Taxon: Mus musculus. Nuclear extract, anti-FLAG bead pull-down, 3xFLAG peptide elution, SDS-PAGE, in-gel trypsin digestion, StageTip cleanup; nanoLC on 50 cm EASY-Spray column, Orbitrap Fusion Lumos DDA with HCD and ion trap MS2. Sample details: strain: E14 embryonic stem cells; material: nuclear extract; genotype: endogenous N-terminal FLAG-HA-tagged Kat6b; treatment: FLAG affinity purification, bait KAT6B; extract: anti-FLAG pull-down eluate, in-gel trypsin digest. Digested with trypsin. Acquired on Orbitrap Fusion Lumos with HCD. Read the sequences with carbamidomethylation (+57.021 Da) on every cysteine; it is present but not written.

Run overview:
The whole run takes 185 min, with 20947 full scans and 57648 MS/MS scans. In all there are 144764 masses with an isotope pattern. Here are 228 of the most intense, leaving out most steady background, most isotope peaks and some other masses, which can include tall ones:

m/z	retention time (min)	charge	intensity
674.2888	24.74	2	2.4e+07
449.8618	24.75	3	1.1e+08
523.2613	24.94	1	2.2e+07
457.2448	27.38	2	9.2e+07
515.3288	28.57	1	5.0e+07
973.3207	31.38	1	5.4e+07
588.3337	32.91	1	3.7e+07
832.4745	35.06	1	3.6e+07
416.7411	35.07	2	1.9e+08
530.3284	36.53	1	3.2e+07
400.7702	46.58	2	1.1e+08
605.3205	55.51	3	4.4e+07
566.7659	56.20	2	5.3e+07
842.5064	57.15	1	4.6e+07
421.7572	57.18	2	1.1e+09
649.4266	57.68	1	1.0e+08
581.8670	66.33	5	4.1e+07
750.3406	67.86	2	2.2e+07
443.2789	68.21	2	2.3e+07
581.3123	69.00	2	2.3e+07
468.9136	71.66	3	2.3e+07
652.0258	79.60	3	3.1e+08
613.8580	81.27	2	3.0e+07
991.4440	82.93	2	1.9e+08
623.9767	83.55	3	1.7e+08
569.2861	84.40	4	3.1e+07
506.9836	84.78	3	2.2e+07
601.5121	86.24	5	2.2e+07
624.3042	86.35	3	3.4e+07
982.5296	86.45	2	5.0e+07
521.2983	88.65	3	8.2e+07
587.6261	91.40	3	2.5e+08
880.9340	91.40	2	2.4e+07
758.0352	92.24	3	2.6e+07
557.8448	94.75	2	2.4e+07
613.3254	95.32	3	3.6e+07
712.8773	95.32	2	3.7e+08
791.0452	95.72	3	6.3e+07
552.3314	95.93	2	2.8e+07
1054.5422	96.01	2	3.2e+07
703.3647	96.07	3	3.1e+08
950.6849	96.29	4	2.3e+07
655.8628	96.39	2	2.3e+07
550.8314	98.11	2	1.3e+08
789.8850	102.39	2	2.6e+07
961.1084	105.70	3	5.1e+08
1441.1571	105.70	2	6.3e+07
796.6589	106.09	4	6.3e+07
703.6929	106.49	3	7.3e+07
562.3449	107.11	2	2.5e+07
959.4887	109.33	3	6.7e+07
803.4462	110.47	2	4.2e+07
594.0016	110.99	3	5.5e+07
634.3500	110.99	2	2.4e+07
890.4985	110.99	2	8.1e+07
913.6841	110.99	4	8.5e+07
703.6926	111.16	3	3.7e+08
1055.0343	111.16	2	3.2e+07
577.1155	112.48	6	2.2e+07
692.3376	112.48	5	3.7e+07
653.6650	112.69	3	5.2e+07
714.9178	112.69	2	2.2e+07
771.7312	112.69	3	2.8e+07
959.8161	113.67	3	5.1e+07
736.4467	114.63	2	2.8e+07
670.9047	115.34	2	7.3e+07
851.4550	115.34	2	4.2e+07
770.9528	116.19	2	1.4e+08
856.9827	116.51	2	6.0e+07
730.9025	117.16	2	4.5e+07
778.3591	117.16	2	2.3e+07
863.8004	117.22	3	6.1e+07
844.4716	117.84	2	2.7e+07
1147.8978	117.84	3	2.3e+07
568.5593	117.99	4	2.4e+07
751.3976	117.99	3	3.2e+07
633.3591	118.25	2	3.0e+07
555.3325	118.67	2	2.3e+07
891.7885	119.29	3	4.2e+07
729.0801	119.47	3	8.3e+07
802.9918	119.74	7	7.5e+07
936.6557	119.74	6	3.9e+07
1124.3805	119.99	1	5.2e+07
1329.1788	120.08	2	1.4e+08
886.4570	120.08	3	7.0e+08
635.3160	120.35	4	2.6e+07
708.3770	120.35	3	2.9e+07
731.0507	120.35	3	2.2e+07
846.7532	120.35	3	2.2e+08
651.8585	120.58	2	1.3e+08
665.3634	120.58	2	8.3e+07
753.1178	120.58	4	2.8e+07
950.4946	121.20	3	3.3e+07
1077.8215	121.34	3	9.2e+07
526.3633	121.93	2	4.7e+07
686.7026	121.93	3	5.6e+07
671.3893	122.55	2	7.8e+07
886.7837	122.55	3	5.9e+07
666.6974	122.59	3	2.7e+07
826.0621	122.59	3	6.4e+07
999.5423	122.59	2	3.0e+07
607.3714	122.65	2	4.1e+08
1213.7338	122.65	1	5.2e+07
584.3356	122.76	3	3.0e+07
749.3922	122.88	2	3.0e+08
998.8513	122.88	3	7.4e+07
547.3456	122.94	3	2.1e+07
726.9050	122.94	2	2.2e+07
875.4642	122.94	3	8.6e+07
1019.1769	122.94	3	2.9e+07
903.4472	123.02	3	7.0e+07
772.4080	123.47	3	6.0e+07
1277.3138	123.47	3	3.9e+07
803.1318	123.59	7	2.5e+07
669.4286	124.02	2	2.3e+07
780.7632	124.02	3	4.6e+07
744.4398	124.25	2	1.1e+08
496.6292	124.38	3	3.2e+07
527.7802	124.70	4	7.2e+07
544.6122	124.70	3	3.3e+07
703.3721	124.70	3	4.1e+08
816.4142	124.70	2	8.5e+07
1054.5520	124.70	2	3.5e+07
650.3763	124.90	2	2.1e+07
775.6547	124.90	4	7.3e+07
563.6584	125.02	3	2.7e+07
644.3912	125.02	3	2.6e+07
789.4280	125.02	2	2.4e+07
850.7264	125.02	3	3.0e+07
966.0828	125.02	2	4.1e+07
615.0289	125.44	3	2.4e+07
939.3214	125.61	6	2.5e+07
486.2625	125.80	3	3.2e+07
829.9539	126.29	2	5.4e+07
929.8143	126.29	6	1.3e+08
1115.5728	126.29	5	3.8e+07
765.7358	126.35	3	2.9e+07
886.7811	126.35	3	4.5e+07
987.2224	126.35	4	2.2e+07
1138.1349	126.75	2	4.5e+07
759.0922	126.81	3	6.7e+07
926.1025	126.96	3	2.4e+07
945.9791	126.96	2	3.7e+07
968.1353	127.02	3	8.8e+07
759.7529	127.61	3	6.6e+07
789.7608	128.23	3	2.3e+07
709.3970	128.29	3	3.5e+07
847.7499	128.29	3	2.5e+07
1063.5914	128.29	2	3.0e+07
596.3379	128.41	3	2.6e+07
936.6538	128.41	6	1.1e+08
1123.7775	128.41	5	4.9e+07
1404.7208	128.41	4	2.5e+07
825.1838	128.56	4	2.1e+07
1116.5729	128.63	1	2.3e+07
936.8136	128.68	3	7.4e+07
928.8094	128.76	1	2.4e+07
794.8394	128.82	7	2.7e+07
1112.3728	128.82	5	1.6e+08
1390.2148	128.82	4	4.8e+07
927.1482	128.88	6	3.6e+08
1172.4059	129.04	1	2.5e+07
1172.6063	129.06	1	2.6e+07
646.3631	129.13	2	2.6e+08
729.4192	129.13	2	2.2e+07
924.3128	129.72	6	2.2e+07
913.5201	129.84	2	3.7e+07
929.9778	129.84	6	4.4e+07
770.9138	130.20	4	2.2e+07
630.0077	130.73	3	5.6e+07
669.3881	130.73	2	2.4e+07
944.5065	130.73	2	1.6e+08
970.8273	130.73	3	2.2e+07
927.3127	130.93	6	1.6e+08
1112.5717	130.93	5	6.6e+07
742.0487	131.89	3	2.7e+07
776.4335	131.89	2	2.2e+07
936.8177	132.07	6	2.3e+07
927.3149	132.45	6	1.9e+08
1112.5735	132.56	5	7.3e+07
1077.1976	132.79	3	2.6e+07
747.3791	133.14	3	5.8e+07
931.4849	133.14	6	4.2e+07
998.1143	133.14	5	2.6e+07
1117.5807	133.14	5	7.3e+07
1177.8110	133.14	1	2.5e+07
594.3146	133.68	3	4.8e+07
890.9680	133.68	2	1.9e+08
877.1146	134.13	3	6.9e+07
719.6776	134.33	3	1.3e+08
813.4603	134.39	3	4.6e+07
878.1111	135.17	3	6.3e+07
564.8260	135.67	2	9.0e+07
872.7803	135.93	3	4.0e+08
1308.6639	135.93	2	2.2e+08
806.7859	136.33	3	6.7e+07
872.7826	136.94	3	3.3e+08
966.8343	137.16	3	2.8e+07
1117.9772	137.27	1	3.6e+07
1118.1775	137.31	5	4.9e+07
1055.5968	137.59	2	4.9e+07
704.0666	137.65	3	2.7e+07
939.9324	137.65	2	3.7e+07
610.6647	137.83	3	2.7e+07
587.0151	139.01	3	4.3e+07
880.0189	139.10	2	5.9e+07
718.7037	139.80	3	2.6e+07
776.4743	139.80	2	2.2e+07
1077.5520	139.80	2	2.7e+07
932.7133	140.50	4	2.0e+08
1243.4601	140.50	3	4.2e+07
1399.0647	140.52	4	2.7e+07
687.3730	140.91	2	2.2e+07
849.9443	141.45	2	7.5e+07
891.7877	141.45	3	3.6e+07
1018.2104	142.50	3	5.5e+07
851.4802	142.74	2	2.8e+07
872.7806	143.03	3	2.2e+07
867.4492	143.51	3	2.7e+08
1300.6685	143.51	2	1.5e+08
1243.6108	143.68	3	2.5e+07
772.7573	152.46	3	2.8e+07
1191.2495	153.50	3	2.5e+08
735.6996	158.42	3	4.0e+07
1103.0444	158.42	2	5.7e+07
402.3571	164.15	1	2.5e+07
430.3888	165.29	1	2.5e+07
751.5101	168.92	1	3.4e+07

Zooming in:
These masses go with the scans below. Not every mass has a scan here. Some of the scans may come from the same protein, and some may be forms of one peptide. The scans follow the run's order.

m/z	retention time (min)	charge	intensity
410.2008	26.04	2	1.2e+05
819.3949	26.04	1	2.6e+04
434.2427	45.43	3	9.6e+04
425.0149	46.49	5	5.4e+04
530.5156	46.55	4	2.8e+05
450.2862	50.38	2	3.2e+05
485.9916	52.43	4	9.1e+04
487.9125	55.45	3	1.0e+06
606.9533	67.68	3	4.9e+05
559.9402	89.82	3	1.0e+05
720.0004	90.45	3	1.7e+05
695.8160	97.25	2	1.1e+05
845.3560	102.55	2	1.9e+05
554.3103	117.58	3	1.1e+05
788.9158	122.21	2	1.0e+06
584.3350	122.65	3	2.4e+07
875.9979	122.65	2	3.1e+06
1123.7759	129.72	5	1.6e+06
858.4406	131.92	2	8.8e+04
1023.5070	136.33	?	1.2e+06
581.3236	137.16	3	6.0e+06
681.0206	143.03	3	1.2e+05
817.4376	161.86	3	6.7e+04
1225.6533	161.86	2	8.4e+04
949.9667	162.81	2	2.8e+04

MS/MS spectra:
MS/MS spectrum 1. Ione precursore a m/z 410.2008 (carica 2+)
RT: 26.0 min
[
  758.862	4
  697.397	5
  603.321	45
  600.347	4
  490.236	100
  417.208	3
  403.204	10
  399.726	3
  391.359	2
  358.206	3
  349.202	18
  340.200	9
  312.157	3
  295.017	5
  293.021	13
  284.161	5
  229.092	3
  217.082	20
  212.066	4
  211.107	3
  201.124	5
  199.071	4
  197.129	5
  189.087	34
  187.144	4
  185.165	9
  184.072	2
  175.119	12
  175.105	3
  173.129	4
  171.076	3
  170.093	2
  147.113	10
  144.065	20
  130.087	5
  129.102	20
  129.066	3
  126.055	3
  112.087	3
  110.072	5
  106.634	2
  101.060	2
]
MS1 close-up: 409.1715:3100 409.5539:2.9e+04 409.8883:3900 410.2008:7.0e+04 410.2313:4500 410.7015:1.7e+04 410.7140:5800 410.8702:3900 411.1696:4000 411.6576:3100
Rank 1: DTISNNR - 0.90
From: E3 ubiquitin-protein ligase TRIP12 (Trip12, G5E870)
Labelled peaks: {"112.087": "immonium R-NH3", "173.129": "int IS-CO", "175.119": "y1", "189.087": "a2", "199.071": "b2-H2O", "201.124": "int IS", "217.082": "b2", "229.092": "int NN", "312.157": "b3-H2O", "403.204": "y3", "490.236": "y4", "603.321": "y5"}

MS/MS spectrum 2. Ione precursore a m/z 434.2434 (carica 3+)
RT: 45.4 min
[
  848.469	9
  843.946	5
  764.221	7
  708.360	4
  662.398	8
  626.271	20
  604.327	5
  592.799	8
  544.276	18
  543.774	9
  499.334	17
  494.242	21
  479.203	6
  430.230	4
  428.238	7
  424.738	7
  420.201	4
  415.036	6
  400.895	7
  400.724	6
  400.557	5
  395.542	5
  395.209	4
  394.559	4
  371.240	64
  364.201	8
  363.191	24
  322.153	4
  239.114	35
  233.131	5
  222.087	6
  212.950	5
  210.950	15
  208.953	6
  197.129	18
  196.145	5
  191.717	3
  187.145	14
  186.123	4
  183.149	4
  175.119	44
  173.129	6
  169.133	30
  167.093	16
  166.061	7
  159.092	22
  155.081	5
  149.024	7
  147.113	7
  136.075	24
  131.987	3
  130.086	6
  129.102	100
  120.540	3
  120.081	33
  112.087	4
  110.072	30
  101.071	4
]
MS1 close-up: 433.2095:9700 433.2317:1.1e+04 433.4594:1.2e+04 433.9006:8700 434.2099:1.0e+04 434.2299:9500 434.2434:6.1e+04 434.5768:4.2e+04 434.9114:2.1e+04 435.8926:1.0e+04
Rank 1: THTIWYKPVR - 0.99
From: E3 ubiquitin-protein ligase TRIP12 (Trip12, G5E870)
Labelled peaks: {"110.072": "immonium H", "112.087": "immonium R-NH3", "136.075": "immonium Y", "159.092": "immonium W", "175.119": "y1", "186.123": "y3++", "239.114": "b2", "322.153": "b3-H2O", "371.240": "y3", "424.738": "y6++", "428.238": "prec-H2O+++", "499.334": "y4", "662.398": "y5", "848.469": "y6"}

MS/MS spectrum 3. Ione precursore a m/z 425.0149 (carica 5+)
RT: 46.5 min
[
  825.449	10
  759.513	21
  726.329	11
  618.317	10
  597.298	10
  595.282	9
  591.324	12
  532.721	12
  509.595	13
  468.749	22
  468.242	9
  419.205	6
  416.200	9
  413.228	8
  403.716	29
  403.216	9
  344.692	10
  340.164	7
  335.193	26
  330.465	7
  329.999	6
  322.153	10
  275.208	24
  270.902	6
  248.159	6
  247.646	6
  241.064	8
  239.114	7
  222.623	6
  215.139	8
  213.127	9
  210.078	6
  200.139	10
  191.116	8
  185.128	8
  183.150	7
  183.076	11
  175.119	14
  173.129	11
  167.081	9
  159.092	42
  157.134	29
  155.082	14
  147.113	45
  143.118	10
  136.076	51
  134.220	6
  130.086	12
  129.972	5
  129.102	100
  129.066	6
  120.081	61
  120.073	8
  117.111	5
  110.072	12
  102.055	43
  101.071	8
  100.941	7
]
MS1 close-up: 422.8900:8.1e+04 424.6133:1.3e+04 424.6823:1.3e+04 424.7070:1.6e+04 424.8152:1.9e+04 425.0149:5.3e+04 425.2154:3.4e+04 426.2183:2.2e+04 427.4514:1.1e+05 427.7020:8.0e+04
Rank 1: THTIWYKPVREDEESTK selected as M+2 - 0.90
From: E3 ubiquitin-protein ligase TRIP12 (Trip12, G5E870)
Labelled peaks: {"102.055": "immonium E", "110.072": "immonium H", "129.102": "y1-H2O", "130.086": "y1-NH3", "136.076": "immonium Y", "147.113": "y1", "159.092": "y3-H2O++", "239.114": "b2", "248.159": "y2", "322.153": "b3-H2O", "335.193": "y3", "340.164": "b3", "509.595": "b12+++", "591.324": "int IWYK", "595.282": "y10++", "597.298": "int PVRED"}

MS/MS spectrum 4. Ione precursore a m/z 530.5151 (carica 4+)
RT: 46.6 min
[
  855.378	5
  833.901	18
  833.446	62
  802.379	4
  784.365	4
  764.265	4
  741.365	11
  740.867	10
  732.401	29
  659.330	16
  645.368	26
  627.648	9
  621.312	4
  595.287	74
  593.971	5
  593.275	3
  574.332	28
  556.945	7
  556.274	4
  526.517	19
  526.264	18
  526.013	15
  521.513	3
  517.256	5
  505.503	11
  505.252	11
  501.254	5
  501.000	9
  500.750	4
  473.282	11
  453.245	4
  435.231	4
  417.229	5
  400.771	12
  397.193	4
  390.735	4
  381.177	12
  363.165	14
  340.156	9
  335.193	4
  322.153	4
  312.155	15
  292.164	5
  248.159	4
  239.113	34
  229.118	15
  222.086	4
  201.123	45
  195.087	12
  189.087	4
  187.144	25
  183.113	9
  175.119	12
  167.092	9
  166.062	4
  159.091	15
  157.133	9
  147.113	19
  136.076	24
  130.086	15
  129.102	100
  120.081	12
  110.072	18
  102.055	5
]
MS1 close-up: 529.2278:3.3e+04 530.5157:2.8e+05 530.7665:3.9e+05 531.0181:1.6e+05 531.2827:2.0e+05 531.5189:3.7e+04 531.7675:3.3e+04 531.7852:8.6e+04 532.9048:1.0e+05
Against scan 2, the neutral mass is about 818.32 Da heavier. The peaks in common include that scan's b2. Shifted by that mass, divided by the ion's charge: scan 2's y3++ to 595.287 (y10++ here), y6++ to 833.901 (y13++ here).
Rank 1: THTIWYKPVREDEESTK - 0.99
From: E3 ubiquitin-protein ligase TRIP12 (Trip12, G5E870)
Labelled peaks: {"102.055": "immonium E", "110.072": "immonium H", "129.102": "y1-H2O", "130.086": "y1-NH3", "136.076": "immonium Y", "147.113": "y1", "159.091": "immonium W", "239.113": "b2", "248.159": "y2", "322.153": "b3-H2O", "335.193": "y3", "340.156": "b3", "397.193": "y10+++", "435.231": "b4-H2O", "453.245": "b4", "505.252": "y16++++", "505.503": "y16++++ 13C", "526.013": "prec-H2O++++", "526.264": "prec-NH3++++", "526.517": "prec-NH3++++ 13C", "556.274": "y13+++", "593.275": "y5", "593.971": "y14+++", "595.287": "y10++", "621.312": "b5-H2O", "627.648": "y15+++", "659.330": "y11++", "740.867": "y12++", "741.365": "y12++ 13C", "784.365": "b6-H2O", "802.379": "b6", "833.901": "y13++"}
Probably co-isolated: EVTSATNALR [z=2] - y1 175.119, b2 229.118, y4 473.282, y5 574.332, y6 645.368, y7 732.401, y8 833.446

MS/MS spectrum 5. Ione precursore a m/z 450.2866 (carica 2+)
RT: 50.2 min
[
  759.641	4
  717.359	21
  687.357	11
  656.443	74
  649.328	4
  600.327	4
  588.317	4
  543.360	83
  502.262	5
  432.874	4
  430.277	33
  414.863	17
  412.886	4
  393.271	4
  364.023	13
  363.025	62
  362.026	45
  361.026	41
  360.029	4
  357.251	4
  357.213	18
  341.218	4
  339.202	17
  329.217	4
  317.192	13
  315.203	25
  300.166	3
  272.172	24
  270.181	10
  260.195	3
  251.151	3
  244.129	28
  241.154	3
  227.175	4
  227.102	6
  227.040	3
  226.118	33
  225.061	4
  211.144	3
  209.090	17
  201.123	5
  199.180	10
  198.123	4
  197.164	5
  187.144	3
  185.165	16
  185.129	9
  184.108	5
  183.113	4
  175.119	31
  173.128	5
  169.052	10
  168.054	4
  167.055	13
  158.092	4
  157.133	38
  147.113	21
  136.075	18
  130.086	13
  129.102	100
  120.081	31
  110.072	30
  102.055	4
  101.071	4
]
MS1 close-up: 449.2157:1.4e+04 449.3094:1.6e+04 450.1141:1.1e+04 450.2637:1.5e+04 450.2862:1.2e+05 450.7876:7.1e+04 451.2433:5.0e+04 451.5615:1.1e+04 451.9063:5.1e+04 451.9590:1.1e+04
Rank 1: DKLLIAAR - 0.99
From: E3 ubiquitin-protein ligase TRIP12 (Trip12, G5E870)
Labelled peaks: {"158.092": "y1-NH3", "175.119": "y1", "226.118": "b2-H2O", "227.102": "b2-NH3", "244.129": "b2", "300.166": "y3-NH3", "317.192": "y3", "329.217": "a3", "339.202": "b3-H2O", "357.213": "b3", "430.277": "y4", "543.360": "y5", "656.443": "y6"}

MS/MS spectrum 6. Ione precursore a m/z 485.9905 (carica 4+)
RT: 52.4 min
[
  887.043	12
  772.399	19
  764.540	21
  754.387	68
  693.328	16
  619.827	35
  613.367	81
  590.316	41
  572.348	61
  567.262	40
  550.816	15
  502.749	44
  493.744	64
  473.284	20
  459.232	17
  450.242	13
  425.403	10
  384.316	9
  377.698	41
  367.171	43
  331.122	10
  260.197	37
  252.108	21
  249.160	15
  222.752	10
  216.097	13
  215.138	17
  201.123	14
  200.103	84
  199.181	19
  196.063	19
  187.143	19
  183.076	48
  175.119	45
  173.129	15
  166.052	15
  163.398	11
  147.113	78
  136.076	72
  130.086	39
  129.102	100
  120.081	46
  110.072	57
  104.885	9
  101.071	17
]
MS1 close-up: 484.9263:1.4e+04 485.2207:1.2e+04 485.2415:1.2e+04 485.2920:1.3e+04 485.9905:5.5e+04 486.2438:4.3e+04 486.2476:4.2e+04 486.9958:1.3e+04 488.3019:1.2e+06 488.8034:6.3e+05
Rank 1: NHAVSSHIASM[+15.9949]LSSQDLK - 0.90
From: E3 ubiquitin-protein ligase TRIP12 (Trip12, G5E870)
Labelled peaks: {"101.071": "immonium Q", "110.072": "immonium H", "129.102": "y1-H2O", "130.086": "y1-NH3", "147.113": "y1", "252.108": "b2", "260.197": "y2", "331.122": "int SQD", "367.171": "b7++", "459.232": "b9++", "493.744": "b10-H2O++", "502.749": "b10++", "567.262": "b11-H2O++", "590.316": "y5"}

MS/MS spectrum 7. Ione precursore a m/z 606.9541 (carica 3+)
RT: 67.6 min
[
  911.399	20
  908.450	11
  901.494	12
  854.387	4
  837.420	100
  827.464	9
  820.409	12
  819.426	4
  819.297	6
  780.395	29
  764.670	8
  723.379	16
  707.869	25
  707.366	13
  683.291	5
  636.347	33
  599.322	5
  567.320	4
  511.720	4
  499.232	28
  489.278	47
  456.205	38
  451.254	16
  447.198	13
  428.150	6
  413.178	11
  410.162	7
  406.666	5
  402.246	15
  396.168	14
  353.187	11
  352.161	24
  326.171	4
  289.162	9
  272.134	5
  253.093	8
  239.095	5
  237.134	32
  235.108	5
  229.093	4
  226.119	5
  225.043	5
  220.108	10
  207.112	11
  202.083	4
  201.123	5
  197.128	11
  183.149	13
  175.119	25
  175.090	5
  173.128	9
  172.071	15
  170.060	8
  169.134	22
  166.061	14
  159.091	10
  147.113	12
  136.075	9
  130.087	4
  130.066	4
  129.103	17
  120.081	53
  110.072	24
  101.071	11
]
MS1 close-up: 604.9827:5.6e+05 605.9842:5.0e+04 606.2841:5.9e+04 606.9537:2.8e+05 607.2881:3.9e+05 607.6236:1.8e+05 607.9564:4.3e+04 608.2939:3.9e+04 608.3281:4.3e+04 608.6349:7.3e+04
Rank 1: VHDFPSGNGAGGSFSLNR - 0.99
From: E3 ubiquitin-protein ligase TRIP12 (Trip12, G5E870)
Labelled peaks: {"110.072": "immonium H", "120.081": "immonium F", "172.071": "int GN", "173.128": "int SL-CO", "175.119": "y1", "201.123": "int SL", "202.083": "int GGS", "207.112": "int SF-CO", "229.093": "int GNG", "235.108": "int SF", "237.134": "b2", "253.093": "int HD", "272.134": "y2-NH3", "289.162": "y2", "352.161": "b3", "353.187": "y6-H2O++", "402.246": "y3", "413.178": "int PSGNG", "447.198": "b9-H2O++", "456.205": "b9++", "489.278": "y4", "499.232": "b4", "511.720": "b11-NH3++", "636.347": "y5", "723.379": "y6", "780.395": "y7", "837.420": "y8", "854.387": "b8", "908.450": "y9", "911.399": "b9"}

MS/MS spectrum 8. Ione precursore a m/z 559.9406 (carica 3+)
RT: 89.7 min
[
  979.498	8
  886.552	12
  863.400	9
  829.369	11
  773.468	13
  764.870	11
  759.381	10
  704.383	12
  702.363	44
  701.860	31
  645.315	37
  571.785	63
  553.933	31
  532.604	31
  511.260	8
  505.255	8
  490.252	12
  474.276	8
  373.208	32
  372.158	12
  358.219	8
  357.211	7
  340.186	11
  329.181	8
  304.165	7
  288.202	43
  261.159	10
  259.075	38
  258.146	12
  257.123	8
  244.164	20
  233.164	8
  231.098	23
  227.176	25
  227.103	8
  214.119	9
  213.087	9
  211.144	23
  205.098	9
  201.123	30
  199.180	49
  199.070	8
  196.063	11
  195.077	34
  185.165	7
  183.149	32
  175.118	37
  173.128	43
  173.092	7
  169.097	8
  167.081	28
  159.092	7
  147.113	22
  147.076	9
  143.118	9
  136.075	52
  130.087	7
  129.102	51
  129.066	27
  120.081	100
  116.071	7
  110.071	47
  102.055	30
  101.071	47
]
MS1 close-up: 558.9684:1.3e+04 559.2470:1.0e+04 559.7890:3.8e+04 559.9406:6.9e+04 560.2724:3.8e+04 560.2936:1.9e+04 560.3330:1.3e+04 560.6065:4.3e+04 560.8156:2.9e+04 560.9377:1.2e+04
Rank 1: QM[+15.9949]LFYVTAFDRDR - 0.90
From: E3 ubiquitin-protein ligase TRIP12 (Trip12, G5E870)
Labelled peaks: {"101.071": "a1", "120.081": "immonium F", "136.075": "immonium Y", "175.118": "y1", "259.075": "b2-NH3", "372.158": "b3-NH3", "490.252": "y8++", "511.260": "int FYVT", "553.933": "prec-H2O+++", "571.785": "y9++", "645.315": "y10++", "701.860": "y11++", "702.363": "y11++ 13C", "863.400": "y7-NH3", "979.498": "y8"}

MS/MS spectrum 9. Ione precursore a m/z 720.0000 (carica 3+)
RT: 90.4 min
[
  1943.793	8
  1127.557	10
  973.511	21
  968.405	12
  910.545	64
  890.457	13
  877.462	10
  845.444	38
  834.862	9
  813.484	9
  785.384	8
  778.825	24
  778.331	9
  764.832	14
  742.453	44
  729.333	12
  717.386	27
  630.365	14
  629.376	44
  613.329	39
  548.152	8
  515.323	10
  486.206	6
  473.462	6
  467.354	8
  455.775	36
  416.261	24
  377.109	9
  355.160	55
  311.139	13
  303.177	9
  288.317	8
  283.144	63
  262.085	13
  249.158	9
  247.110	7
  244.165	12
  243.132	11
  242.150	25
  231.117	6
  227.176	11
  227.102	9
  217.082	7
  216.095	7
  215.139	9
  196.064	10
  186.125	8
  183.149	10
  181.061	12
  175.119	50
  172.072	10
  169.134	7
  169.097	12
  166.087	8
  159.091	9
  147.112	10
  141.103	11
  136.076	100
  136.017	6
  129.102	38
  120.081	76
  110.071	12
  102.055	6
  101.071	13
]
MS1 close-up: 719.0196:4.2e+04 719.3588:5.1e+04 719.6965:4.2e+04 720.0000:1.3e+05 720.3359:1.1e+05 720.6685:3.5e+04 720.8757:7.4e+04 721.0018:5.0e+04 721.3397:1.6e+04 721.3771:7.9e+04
Rank 1: YFSSENM[+15.9949]DGSNPALNVLQR - 0.99
From: E3 ubiquitin-protein ligase TRIP12 (Trip12, G5E870)
Labelled peaks: {"101.071": "immonium Q", "102.055": "immonium E", "120.081": "immonium F", "136.076": "immonium Y", "141.103": "int PA-CO", "169.097": "int PA", "175.119": "y1", "217.082": "int SE", "242.150": "int LQ", "262.085": "int NM[+15.9949]", "283.144": "a2", "303.177": "y2", "311.139": "b2", "377.109": "int NM[+15.9949]D", "416.261": "y3", "455.775": "y8++", "515.323": "y4", "629.376": "y5", "742.453": "y6", "813.484": "y7", "910.545": "y8"}

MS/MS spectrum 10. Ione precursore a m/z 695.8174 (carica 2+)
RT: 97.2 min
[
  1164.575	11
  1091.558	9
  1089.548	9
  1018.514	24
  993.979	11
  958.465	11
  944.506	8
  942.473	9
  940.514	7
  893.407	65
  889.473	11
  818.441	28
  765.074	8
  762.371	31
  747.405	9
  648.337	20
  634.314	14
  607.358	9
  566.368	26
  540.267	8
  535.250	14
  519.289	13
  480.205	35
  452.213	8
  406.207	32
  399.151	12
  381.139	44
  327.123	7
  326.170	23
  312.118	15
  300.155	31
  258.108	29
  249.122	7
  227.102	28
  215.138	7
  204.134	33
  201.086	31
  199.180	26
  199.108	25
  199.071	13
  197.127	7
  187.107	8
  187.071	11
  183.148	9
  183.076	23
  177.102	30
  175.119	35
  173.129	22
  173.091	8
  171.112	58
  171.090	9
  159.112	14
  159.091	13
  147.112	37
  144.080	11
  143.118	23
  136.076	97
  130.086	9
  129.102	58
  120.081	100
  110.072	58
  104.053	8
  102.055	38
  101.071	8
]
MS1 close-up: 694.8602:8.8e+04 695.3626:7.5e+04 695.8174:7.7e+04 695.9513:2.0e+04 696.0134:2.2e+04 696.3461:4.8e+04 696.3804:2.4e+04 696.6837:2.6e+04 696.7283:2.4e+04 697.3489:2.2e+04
Rank 1: [-17.0265]-QAESVMQDLGSSR - 0.99
From: E3 ubiquitin-protein ligase TRIP12 (Trip12, G5E870)
Labelled peaks: {"101.071": "immonium Q", "102.055": "immonium E", "104.053": "immonium M", "175.119": "y1", "183.076": "b2", "312.118": "b3", "381.139": "b4-H2O", "399.151": "b4", "406.207": "y4", "480.205": "b5-H2O", "519.289": "y5", "540.267": "y10++", "634.314": "y6", "762.371": "y7", "893.407": "y8"}

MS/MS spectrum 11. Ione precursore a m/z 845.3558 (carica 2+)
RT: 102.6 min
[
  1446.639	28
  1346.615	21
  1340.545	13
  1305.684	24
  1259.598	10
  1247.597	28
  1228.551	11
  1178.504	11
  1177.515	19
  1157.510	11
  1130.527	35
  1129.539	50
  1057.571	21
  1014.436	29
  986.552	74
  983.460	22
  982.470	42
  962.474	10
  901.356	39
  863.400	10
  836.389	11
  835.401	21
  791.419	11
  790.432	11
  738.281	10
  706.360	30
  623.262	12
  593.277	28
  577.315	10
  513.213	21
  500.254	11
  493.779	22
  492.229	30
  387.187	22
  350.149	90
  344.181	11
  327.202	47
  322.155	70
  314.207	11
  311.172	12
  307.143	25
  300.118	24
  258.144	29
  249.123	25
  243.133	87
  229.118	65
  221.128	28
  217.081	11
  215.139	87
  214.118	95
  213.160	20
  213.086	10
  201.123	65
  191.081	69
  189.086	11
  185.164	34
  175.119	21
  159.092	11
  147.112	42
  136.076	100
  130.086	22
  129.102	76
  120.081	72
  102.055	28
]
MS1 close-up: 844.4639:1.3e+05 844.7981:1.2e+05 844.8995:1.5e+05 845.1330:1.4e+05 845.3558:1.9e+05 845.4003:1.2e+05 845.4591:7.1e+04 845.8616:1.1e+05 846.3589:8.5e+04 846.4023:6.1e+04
Rank 1: YWYYLYDNAMCK - 0.99
From: E3 ubiquitin-protein ligase TRIP12 (Trip12, G5E870)
Labelled peaks: {"129.102": "y1-H2O", "130.086": "y1-NH3", "136.076": "immonium Y", "147.112": "y1", "159.092": "immonium W", "307.143": "y2", "322.155": "a2", "350.149": "b2", "513.213": "b3", "623.262": "y5", "901.356": "y7", "1014.436": "y8"}

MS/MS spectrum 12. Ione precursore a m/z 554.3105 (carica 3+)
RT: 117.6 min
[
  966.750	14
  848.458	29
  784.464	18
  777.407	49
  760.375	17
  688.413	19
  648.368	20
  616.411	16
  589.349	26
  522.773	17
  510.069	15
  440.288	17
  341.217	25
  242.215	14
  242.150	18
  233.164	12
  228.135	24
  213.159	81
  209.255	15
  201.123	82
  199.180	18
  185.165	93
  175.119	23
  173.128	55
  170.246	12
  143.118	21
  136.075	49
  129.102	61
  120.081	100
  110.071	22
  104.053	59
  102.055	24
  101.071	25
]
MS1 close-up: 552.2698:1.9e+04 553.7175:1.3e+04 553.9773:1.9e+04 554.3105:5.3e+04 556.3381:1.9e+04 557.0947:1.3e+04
Rank 1: IVVGALQMAEILM[+15.9949]QK selected as M+1 - 0.90
From: E3 ubiquitin-protein ligase TRIP12 (Trip12, G5E870)
Labelled peaks: {"101.071": "immonium Q", "102.055": "immonium E", "104.053": "immonium M", "129.102": "y1-H2O", "185.165": "a2", "213.159": "b2", "228.135": "int VGA", "242.150": "int GAL", "341.217": "int VGAL", "440.288": "b5", "648.368": "y5", "777.407": "y6", "848.458": "y7"}

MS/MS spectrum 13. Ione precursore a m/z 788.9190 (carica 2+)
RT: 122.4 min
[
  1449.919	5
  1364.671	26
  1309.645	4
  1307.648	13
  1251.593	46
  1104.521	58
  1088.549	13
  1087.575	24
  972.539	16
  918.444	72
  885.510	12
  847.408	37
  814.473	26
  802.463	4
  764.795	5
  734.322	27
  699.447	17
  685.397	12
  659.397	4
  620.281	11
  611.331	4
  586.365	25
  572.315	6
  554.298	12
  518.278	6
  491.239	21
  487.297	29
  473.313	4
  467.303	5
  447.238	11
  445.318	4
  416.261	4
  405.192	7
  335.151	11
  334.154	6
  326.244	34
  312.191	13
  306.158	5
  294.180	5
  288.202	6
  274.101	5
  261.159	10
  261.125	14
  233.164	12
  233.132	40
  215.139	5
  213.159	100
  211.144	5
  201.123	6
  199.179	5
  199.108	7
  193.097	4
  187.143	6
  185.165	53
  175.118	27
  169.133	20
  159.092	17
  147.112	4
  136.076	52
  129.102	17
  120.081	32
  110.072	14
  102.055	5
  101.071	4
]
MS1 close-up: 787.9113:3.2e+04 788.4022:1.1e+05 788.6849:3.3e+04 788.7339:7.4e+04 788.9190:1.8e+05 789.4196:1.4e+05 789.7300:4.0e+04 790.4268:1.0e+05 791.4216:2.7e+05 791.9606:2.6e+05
Rank 1: LVIFWALNEGVCR - 0.99
From: E3 ubiquitin-protein ligase TRIP12 (Trip12, G5E870)
Labelled peaks: {"102.055": "immonium E", "120.081": "immonium F", "159.092": "immonium W", "175.118": "y1", "185.165": "a2", "213.159": "b2", "233.164": "int IF-CO", "261.159": "int IF", "306.158": "int FW-CO", "326.244": "b3", "334.154": "int FW", "335.151": "y2", "405.192": "int FWA", "445.318": "a4", "447.238": "int IFW", "473.313": "b4", "491.239": "y4", "518.278": "int IFWA", "620.281": "y5", "659.397": "b5", "734.322": "y6", "847.408": "y7", "918.444": "y8", "1104.521": "y9", "1251.593": "y10", "1364.671": "y11"}

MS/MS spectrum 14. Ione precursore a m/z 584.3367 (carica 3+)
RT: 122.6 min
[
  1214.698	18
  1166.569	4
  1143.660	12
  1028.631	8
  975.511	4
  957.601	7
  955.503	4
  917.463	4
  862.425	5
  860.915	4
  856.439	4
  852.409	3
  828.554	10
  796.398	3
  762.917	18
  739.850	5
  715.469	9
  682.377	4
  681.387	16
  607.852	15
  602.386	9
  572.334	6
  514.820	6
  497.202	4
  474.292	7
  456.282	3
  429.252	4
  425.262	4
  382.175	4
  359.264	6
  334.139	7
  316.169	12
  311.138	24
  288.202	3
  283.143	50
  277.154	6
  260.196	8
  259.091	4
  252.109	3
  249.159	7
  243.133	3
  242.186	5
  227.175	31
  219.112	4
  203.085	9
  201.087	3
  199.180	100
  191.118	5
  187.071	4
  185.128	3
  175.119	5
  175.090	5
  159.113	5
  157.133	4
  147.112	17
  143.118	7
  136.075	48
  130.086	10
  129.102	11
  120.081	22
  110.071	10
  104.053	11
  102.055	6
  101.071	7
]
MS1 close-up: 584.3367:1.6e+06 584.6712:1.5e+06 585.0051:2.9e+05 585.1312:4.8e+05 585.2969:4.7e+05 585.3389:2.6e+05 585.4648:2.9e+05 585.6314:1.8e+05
Rank 1: IIYFADAELLKDVLK - 0.99
From: E3 ubiquitin-protein ligase TRIP12 (Trip12, G5E870)
Labelled peaks: {"102.055": "immonium E", "120.081": "immonium F", "129.102": "y1-H2O", "130.086": "y1-NH3", "136.075": "immonium Y", "147.112": "y1", "187.071": "int AD", "191.118": "int FA-CO", "199.180": "a2", "201.087": "int AE", "219.112": "int FA", "227.175": "b2", "242.186": "y2-H2O", "243.133": "int EL", "249.159": "int IY-CO", "260.196": "y2", "277.154": "int IY", "283.143": "int YF-CO", "311.138": "int YF", "334.139": "int FAD", "359.264": "y3", "382.175": "int YFA", "456.282": "y4-H2O", "474.292": "y4", "497.202": "int YFAD", "514.820": "y9++", "572.334": "y10++", "602.386": "y5", "607.852": "y11++", "681.387": "y12++", "715.469": "y6", "762.917": "y13++", "828.554": "y7", "957.601": "y8", "1028.631": "y9", "1143.660": "y10", "1214.698": "y11"}

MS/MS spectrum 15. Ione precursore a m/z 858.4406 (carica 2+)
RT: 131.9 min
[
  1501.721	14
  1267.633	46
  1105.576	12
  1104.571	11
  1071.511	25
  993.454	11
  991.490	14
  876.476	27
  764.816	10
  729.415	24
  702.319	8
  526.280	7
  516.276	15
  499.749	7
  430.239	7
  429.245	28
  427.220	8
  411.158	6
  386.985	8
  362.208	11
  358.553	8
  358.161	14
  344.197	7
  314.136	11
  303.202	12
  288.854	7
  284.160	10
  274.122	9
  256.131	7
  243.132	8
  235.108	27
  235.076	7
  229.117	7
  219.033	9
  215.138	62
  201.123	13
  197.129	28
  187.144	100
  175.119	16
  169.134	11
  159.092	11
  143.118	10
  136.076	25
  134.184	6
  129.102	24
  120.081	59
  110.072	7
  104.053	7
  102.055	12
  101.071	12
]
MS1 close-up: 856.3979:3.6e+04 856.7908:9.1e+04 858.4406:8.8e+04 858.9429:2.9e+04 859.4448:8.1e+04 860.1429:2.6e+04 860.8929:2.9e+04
Rank 1: TIFSPVFNFFSPANK - 0.90
From: CTD small phosphatase-like protein 2 (Ctdspl2, Q8BG15)
Labelled peaks: {"120.081": "immonium F", "129.102": "y1-H2O", "187.144": "a2", "197.129": "b2-H2O", "215.138": "b2", "235.108": "int FS", "256.131": "int SPA", "284.160": "int SPV", "344.197": "b3-H2O", "362.208": "b3", "429.245": "y4", "516.276": "y5", "1071.511": "y9", "1267.633": "y11", "1501.721": "y13"}

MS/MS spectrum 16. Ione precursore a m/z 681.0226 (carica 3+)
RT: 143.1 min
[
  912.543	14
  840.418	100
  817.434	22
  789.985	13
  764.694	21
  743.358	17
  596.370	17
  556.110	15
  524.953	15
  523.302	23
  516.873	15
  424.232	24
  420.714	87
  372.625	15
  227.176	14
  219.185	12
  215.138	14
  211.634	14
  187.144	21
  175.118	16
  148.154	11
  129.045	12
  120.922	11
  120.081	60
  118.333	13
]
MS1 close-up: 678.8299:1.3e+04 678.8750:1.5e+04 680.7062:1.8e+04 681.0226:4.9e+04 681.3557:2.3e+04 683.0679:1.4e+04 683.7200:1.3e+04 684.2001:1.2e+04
Rank 1: [+26.0157]-FLHVFFSSPLPGEEPVGR - 0.35 / another sequence or form - 0.65
From: E3 ubiquitin-protein ligase TRIP12 (Trip12, G5E870), if the peptide is right
Labelled peaks: {"120.081": "immonium F", "175.118": "y1", "420.714": "y8++", "424.232": "b3", "523.302": "b4", "743.358": "y7", "817.434": "b6", "840.418": "y8"}

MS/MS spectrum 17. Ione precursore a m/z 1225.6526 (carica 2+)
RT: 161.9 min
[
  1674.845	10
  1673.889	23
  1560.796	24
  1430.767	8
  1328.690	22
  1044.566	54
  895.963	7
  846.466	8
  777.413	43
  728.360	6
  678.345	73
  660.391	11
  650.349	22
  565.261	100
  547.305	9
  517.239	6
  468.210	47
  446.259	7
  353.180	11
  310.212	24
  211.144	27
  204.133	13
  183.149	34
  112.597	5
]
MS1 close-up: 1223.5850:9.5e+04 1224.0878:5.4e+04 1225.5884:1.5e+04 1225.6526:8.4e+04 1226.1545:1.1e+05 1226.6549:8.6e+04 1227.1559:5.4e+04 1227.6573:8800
Rank 1: [-17.0265]-QLQDPLVIMTGNIPTWLTELGK - 0.99
From: E3 ubiquitin-protein ligase TRIP12 (Trip12, G5E870)
Labelled peaks: {"183.149": "int PL-CO", "204.133": "y2", "211.144": "int PL", "310.212": "int PLV", "353.180": "b3", "446.259": "y4", "468.210": "b4", "547.305": "y5", "565.261": "b5", "650.349": "a6", "660.391": "y6", "678.345": "b6", "728.360": "int PTWLTE", "777.413": "b7", "846.466": "y7", "1044.566": "y9", "1560.796": "y14", "1673.889": "y15"}

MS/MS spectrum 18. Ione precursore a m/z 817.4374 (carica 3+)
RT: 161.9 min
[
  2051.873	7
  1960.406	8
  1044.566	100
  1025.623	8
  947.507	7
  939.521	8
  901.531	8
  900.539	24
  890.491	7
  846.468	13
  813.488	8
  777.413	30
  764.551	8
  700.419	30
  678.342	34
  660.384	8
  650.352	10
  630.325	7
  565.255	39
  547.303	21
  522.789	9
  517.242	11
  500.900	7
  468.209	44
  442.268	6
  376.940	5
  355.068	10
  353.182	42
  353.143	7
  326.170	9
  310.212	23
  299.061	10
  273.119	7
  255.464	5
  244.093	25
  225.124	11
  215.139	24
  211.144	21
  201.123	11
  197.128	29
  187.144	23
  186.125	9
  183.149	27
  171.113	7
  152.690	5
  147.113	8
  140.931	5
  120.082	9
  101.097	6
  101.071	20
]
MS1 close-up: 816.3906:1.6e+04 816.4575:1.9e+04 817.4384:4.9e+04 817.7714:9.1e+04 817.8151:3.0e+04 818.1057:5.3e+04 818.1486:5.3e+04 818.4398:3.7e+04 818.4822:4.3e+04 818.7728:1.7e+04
Same neutral mass as scan 17, at another charge and at about the same time. The peaks in common include that scan's b4, b5, b6, b7, y5, y6, y7 and y9.
Rank 1: [-17.0265]-QLQDPLVIMTGNIPTWLTELGK - 0.99
From: E3 ubiquitin-protein ligase TRIP12 (Trip12, G5E870)
Labelled peaks: {"101.071": "immonium Q", "147.113": "y1", "171.113": "int LG", "183.149": "int PL-CO", "187.144": "int LT-CO", "197.128": "a2", "211.144": "int PL", "215.139": "int LT", "225.124": "b2", "244.093": "int QD", "273.119": "int TGN", "310.212": "int PLV", "326.170": "int DPL", "353.182": "b3", "468.209": "b4", "522.789": "y9++", "547.303": "y5", "565.255": "b5", "660.384": "y6", "678.342": "b6", "777.413": "b7", "846.468": "y7", "890.491": "b8", "947.507": "y8", "1044.566": "y9"}

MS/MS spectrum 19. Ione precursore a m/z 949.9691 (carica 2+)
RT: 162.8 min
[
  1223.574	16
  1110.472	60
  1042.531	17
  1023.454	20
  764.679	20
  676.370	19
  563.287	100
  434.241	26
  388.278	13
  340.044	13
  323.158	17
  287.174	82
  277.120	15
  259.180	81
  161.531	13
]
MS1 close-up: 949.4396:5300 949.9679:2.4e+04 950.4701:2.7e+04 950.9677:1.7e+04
Rank 1: [+26.0157]-FLFEILSSFDNEQQR - 0.40 / another sequence or form - 0.60
From: E3 ubiquitin-protein ligase TRIP12 (Trip12, G5E870), if the peptide is right
Labelled peaks: {"259.180": "a2", "277.120": "int FE", "287.174": "b2", "434.241": "b3", "563.287": "b4", "676.370": "b5", "1023.454": "y8", "1110.472": "y9", "1223.574": "y10"}

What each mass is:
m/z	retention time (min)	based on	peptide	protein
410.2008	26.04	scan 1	DTISNNR	Trip12
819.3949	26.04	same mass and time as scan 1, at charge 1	DTISNNR	Trip12
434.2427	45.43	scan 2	THTIWYKPVR	Trip12
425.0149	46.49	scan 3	THTIWYKPVREDEESTK selected as M+2	Trip12
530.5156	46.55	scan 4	THTIWYKPVREDEESTK	Trip12
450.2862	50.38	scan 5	DKLLIAAR	Trip12
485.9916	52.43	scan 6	NHAVSSHIASM[+15.9949]LSSQDLK	Trip12
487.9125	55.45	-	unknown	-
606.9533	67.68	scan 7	VHDFPSGNGAGGSFSLNR	Trip12
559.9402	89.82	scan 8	QM[+15.9949]LFYVTAFDRDR	Trip12
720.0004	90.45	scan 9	YFSSENM[+15.9949]DGSNPALNVLQR	Trip12
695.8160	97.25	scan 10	[-17.0265]-QAESVMQDLGSSR	Trip12
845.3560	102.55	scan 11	YWYYLYDNAMCK	Trip12
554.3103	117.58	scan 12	IVVGALQMAEILM[+15.9949]QK selected as M+1	Trip12
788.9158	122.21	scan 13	LVIFWALNEGVCR	Trip12
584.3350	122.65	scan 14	IIYFADAELLKDVLK	Trip12
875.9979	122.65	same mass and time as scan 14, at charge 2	IIYFADAELLKDVLK	Trip12
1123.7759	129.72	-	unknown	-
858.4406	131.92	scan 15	TIFSPVFNFFSPANK	Ctdspl2
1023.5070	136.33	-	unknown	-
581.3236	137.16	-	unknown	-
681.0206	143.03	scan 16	[+26.0157]-FLHVFFSSPLPGEEPVGR (only a guess)	Trip12, if the peptide is right
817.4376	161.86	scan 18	[-17.0265]-QLQDPLVIMTGNIPTWLTELGK	Trip12
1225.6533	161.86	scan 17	[-17.0265]-QLQDPLVIMTGNIPTWLTELGK	Trip12
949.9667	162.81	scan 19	[+26.0157]-FLFEILSSFDNEQQR (only a guess)	Trip12, if the peptide is right

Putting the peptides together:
- Scans 1, 2, 3, 4, 5, 6, 7, 8, 9, 10, 11, 12, 13, 14, 17 and 18: 14 peptides of E3 ubiquitin-protein ligase TRIP12 (Trip12, G5E870). These scans cover residues 898-945, 1113-1119, 1137-1155, 1269-1286, 1426-1442, 1517-1528, 1548-1569, 1581-1593, 1634-1646, 1857-1869 and 2009-2016 of its 2025 residues. Scans 16 and 19 may belong here too.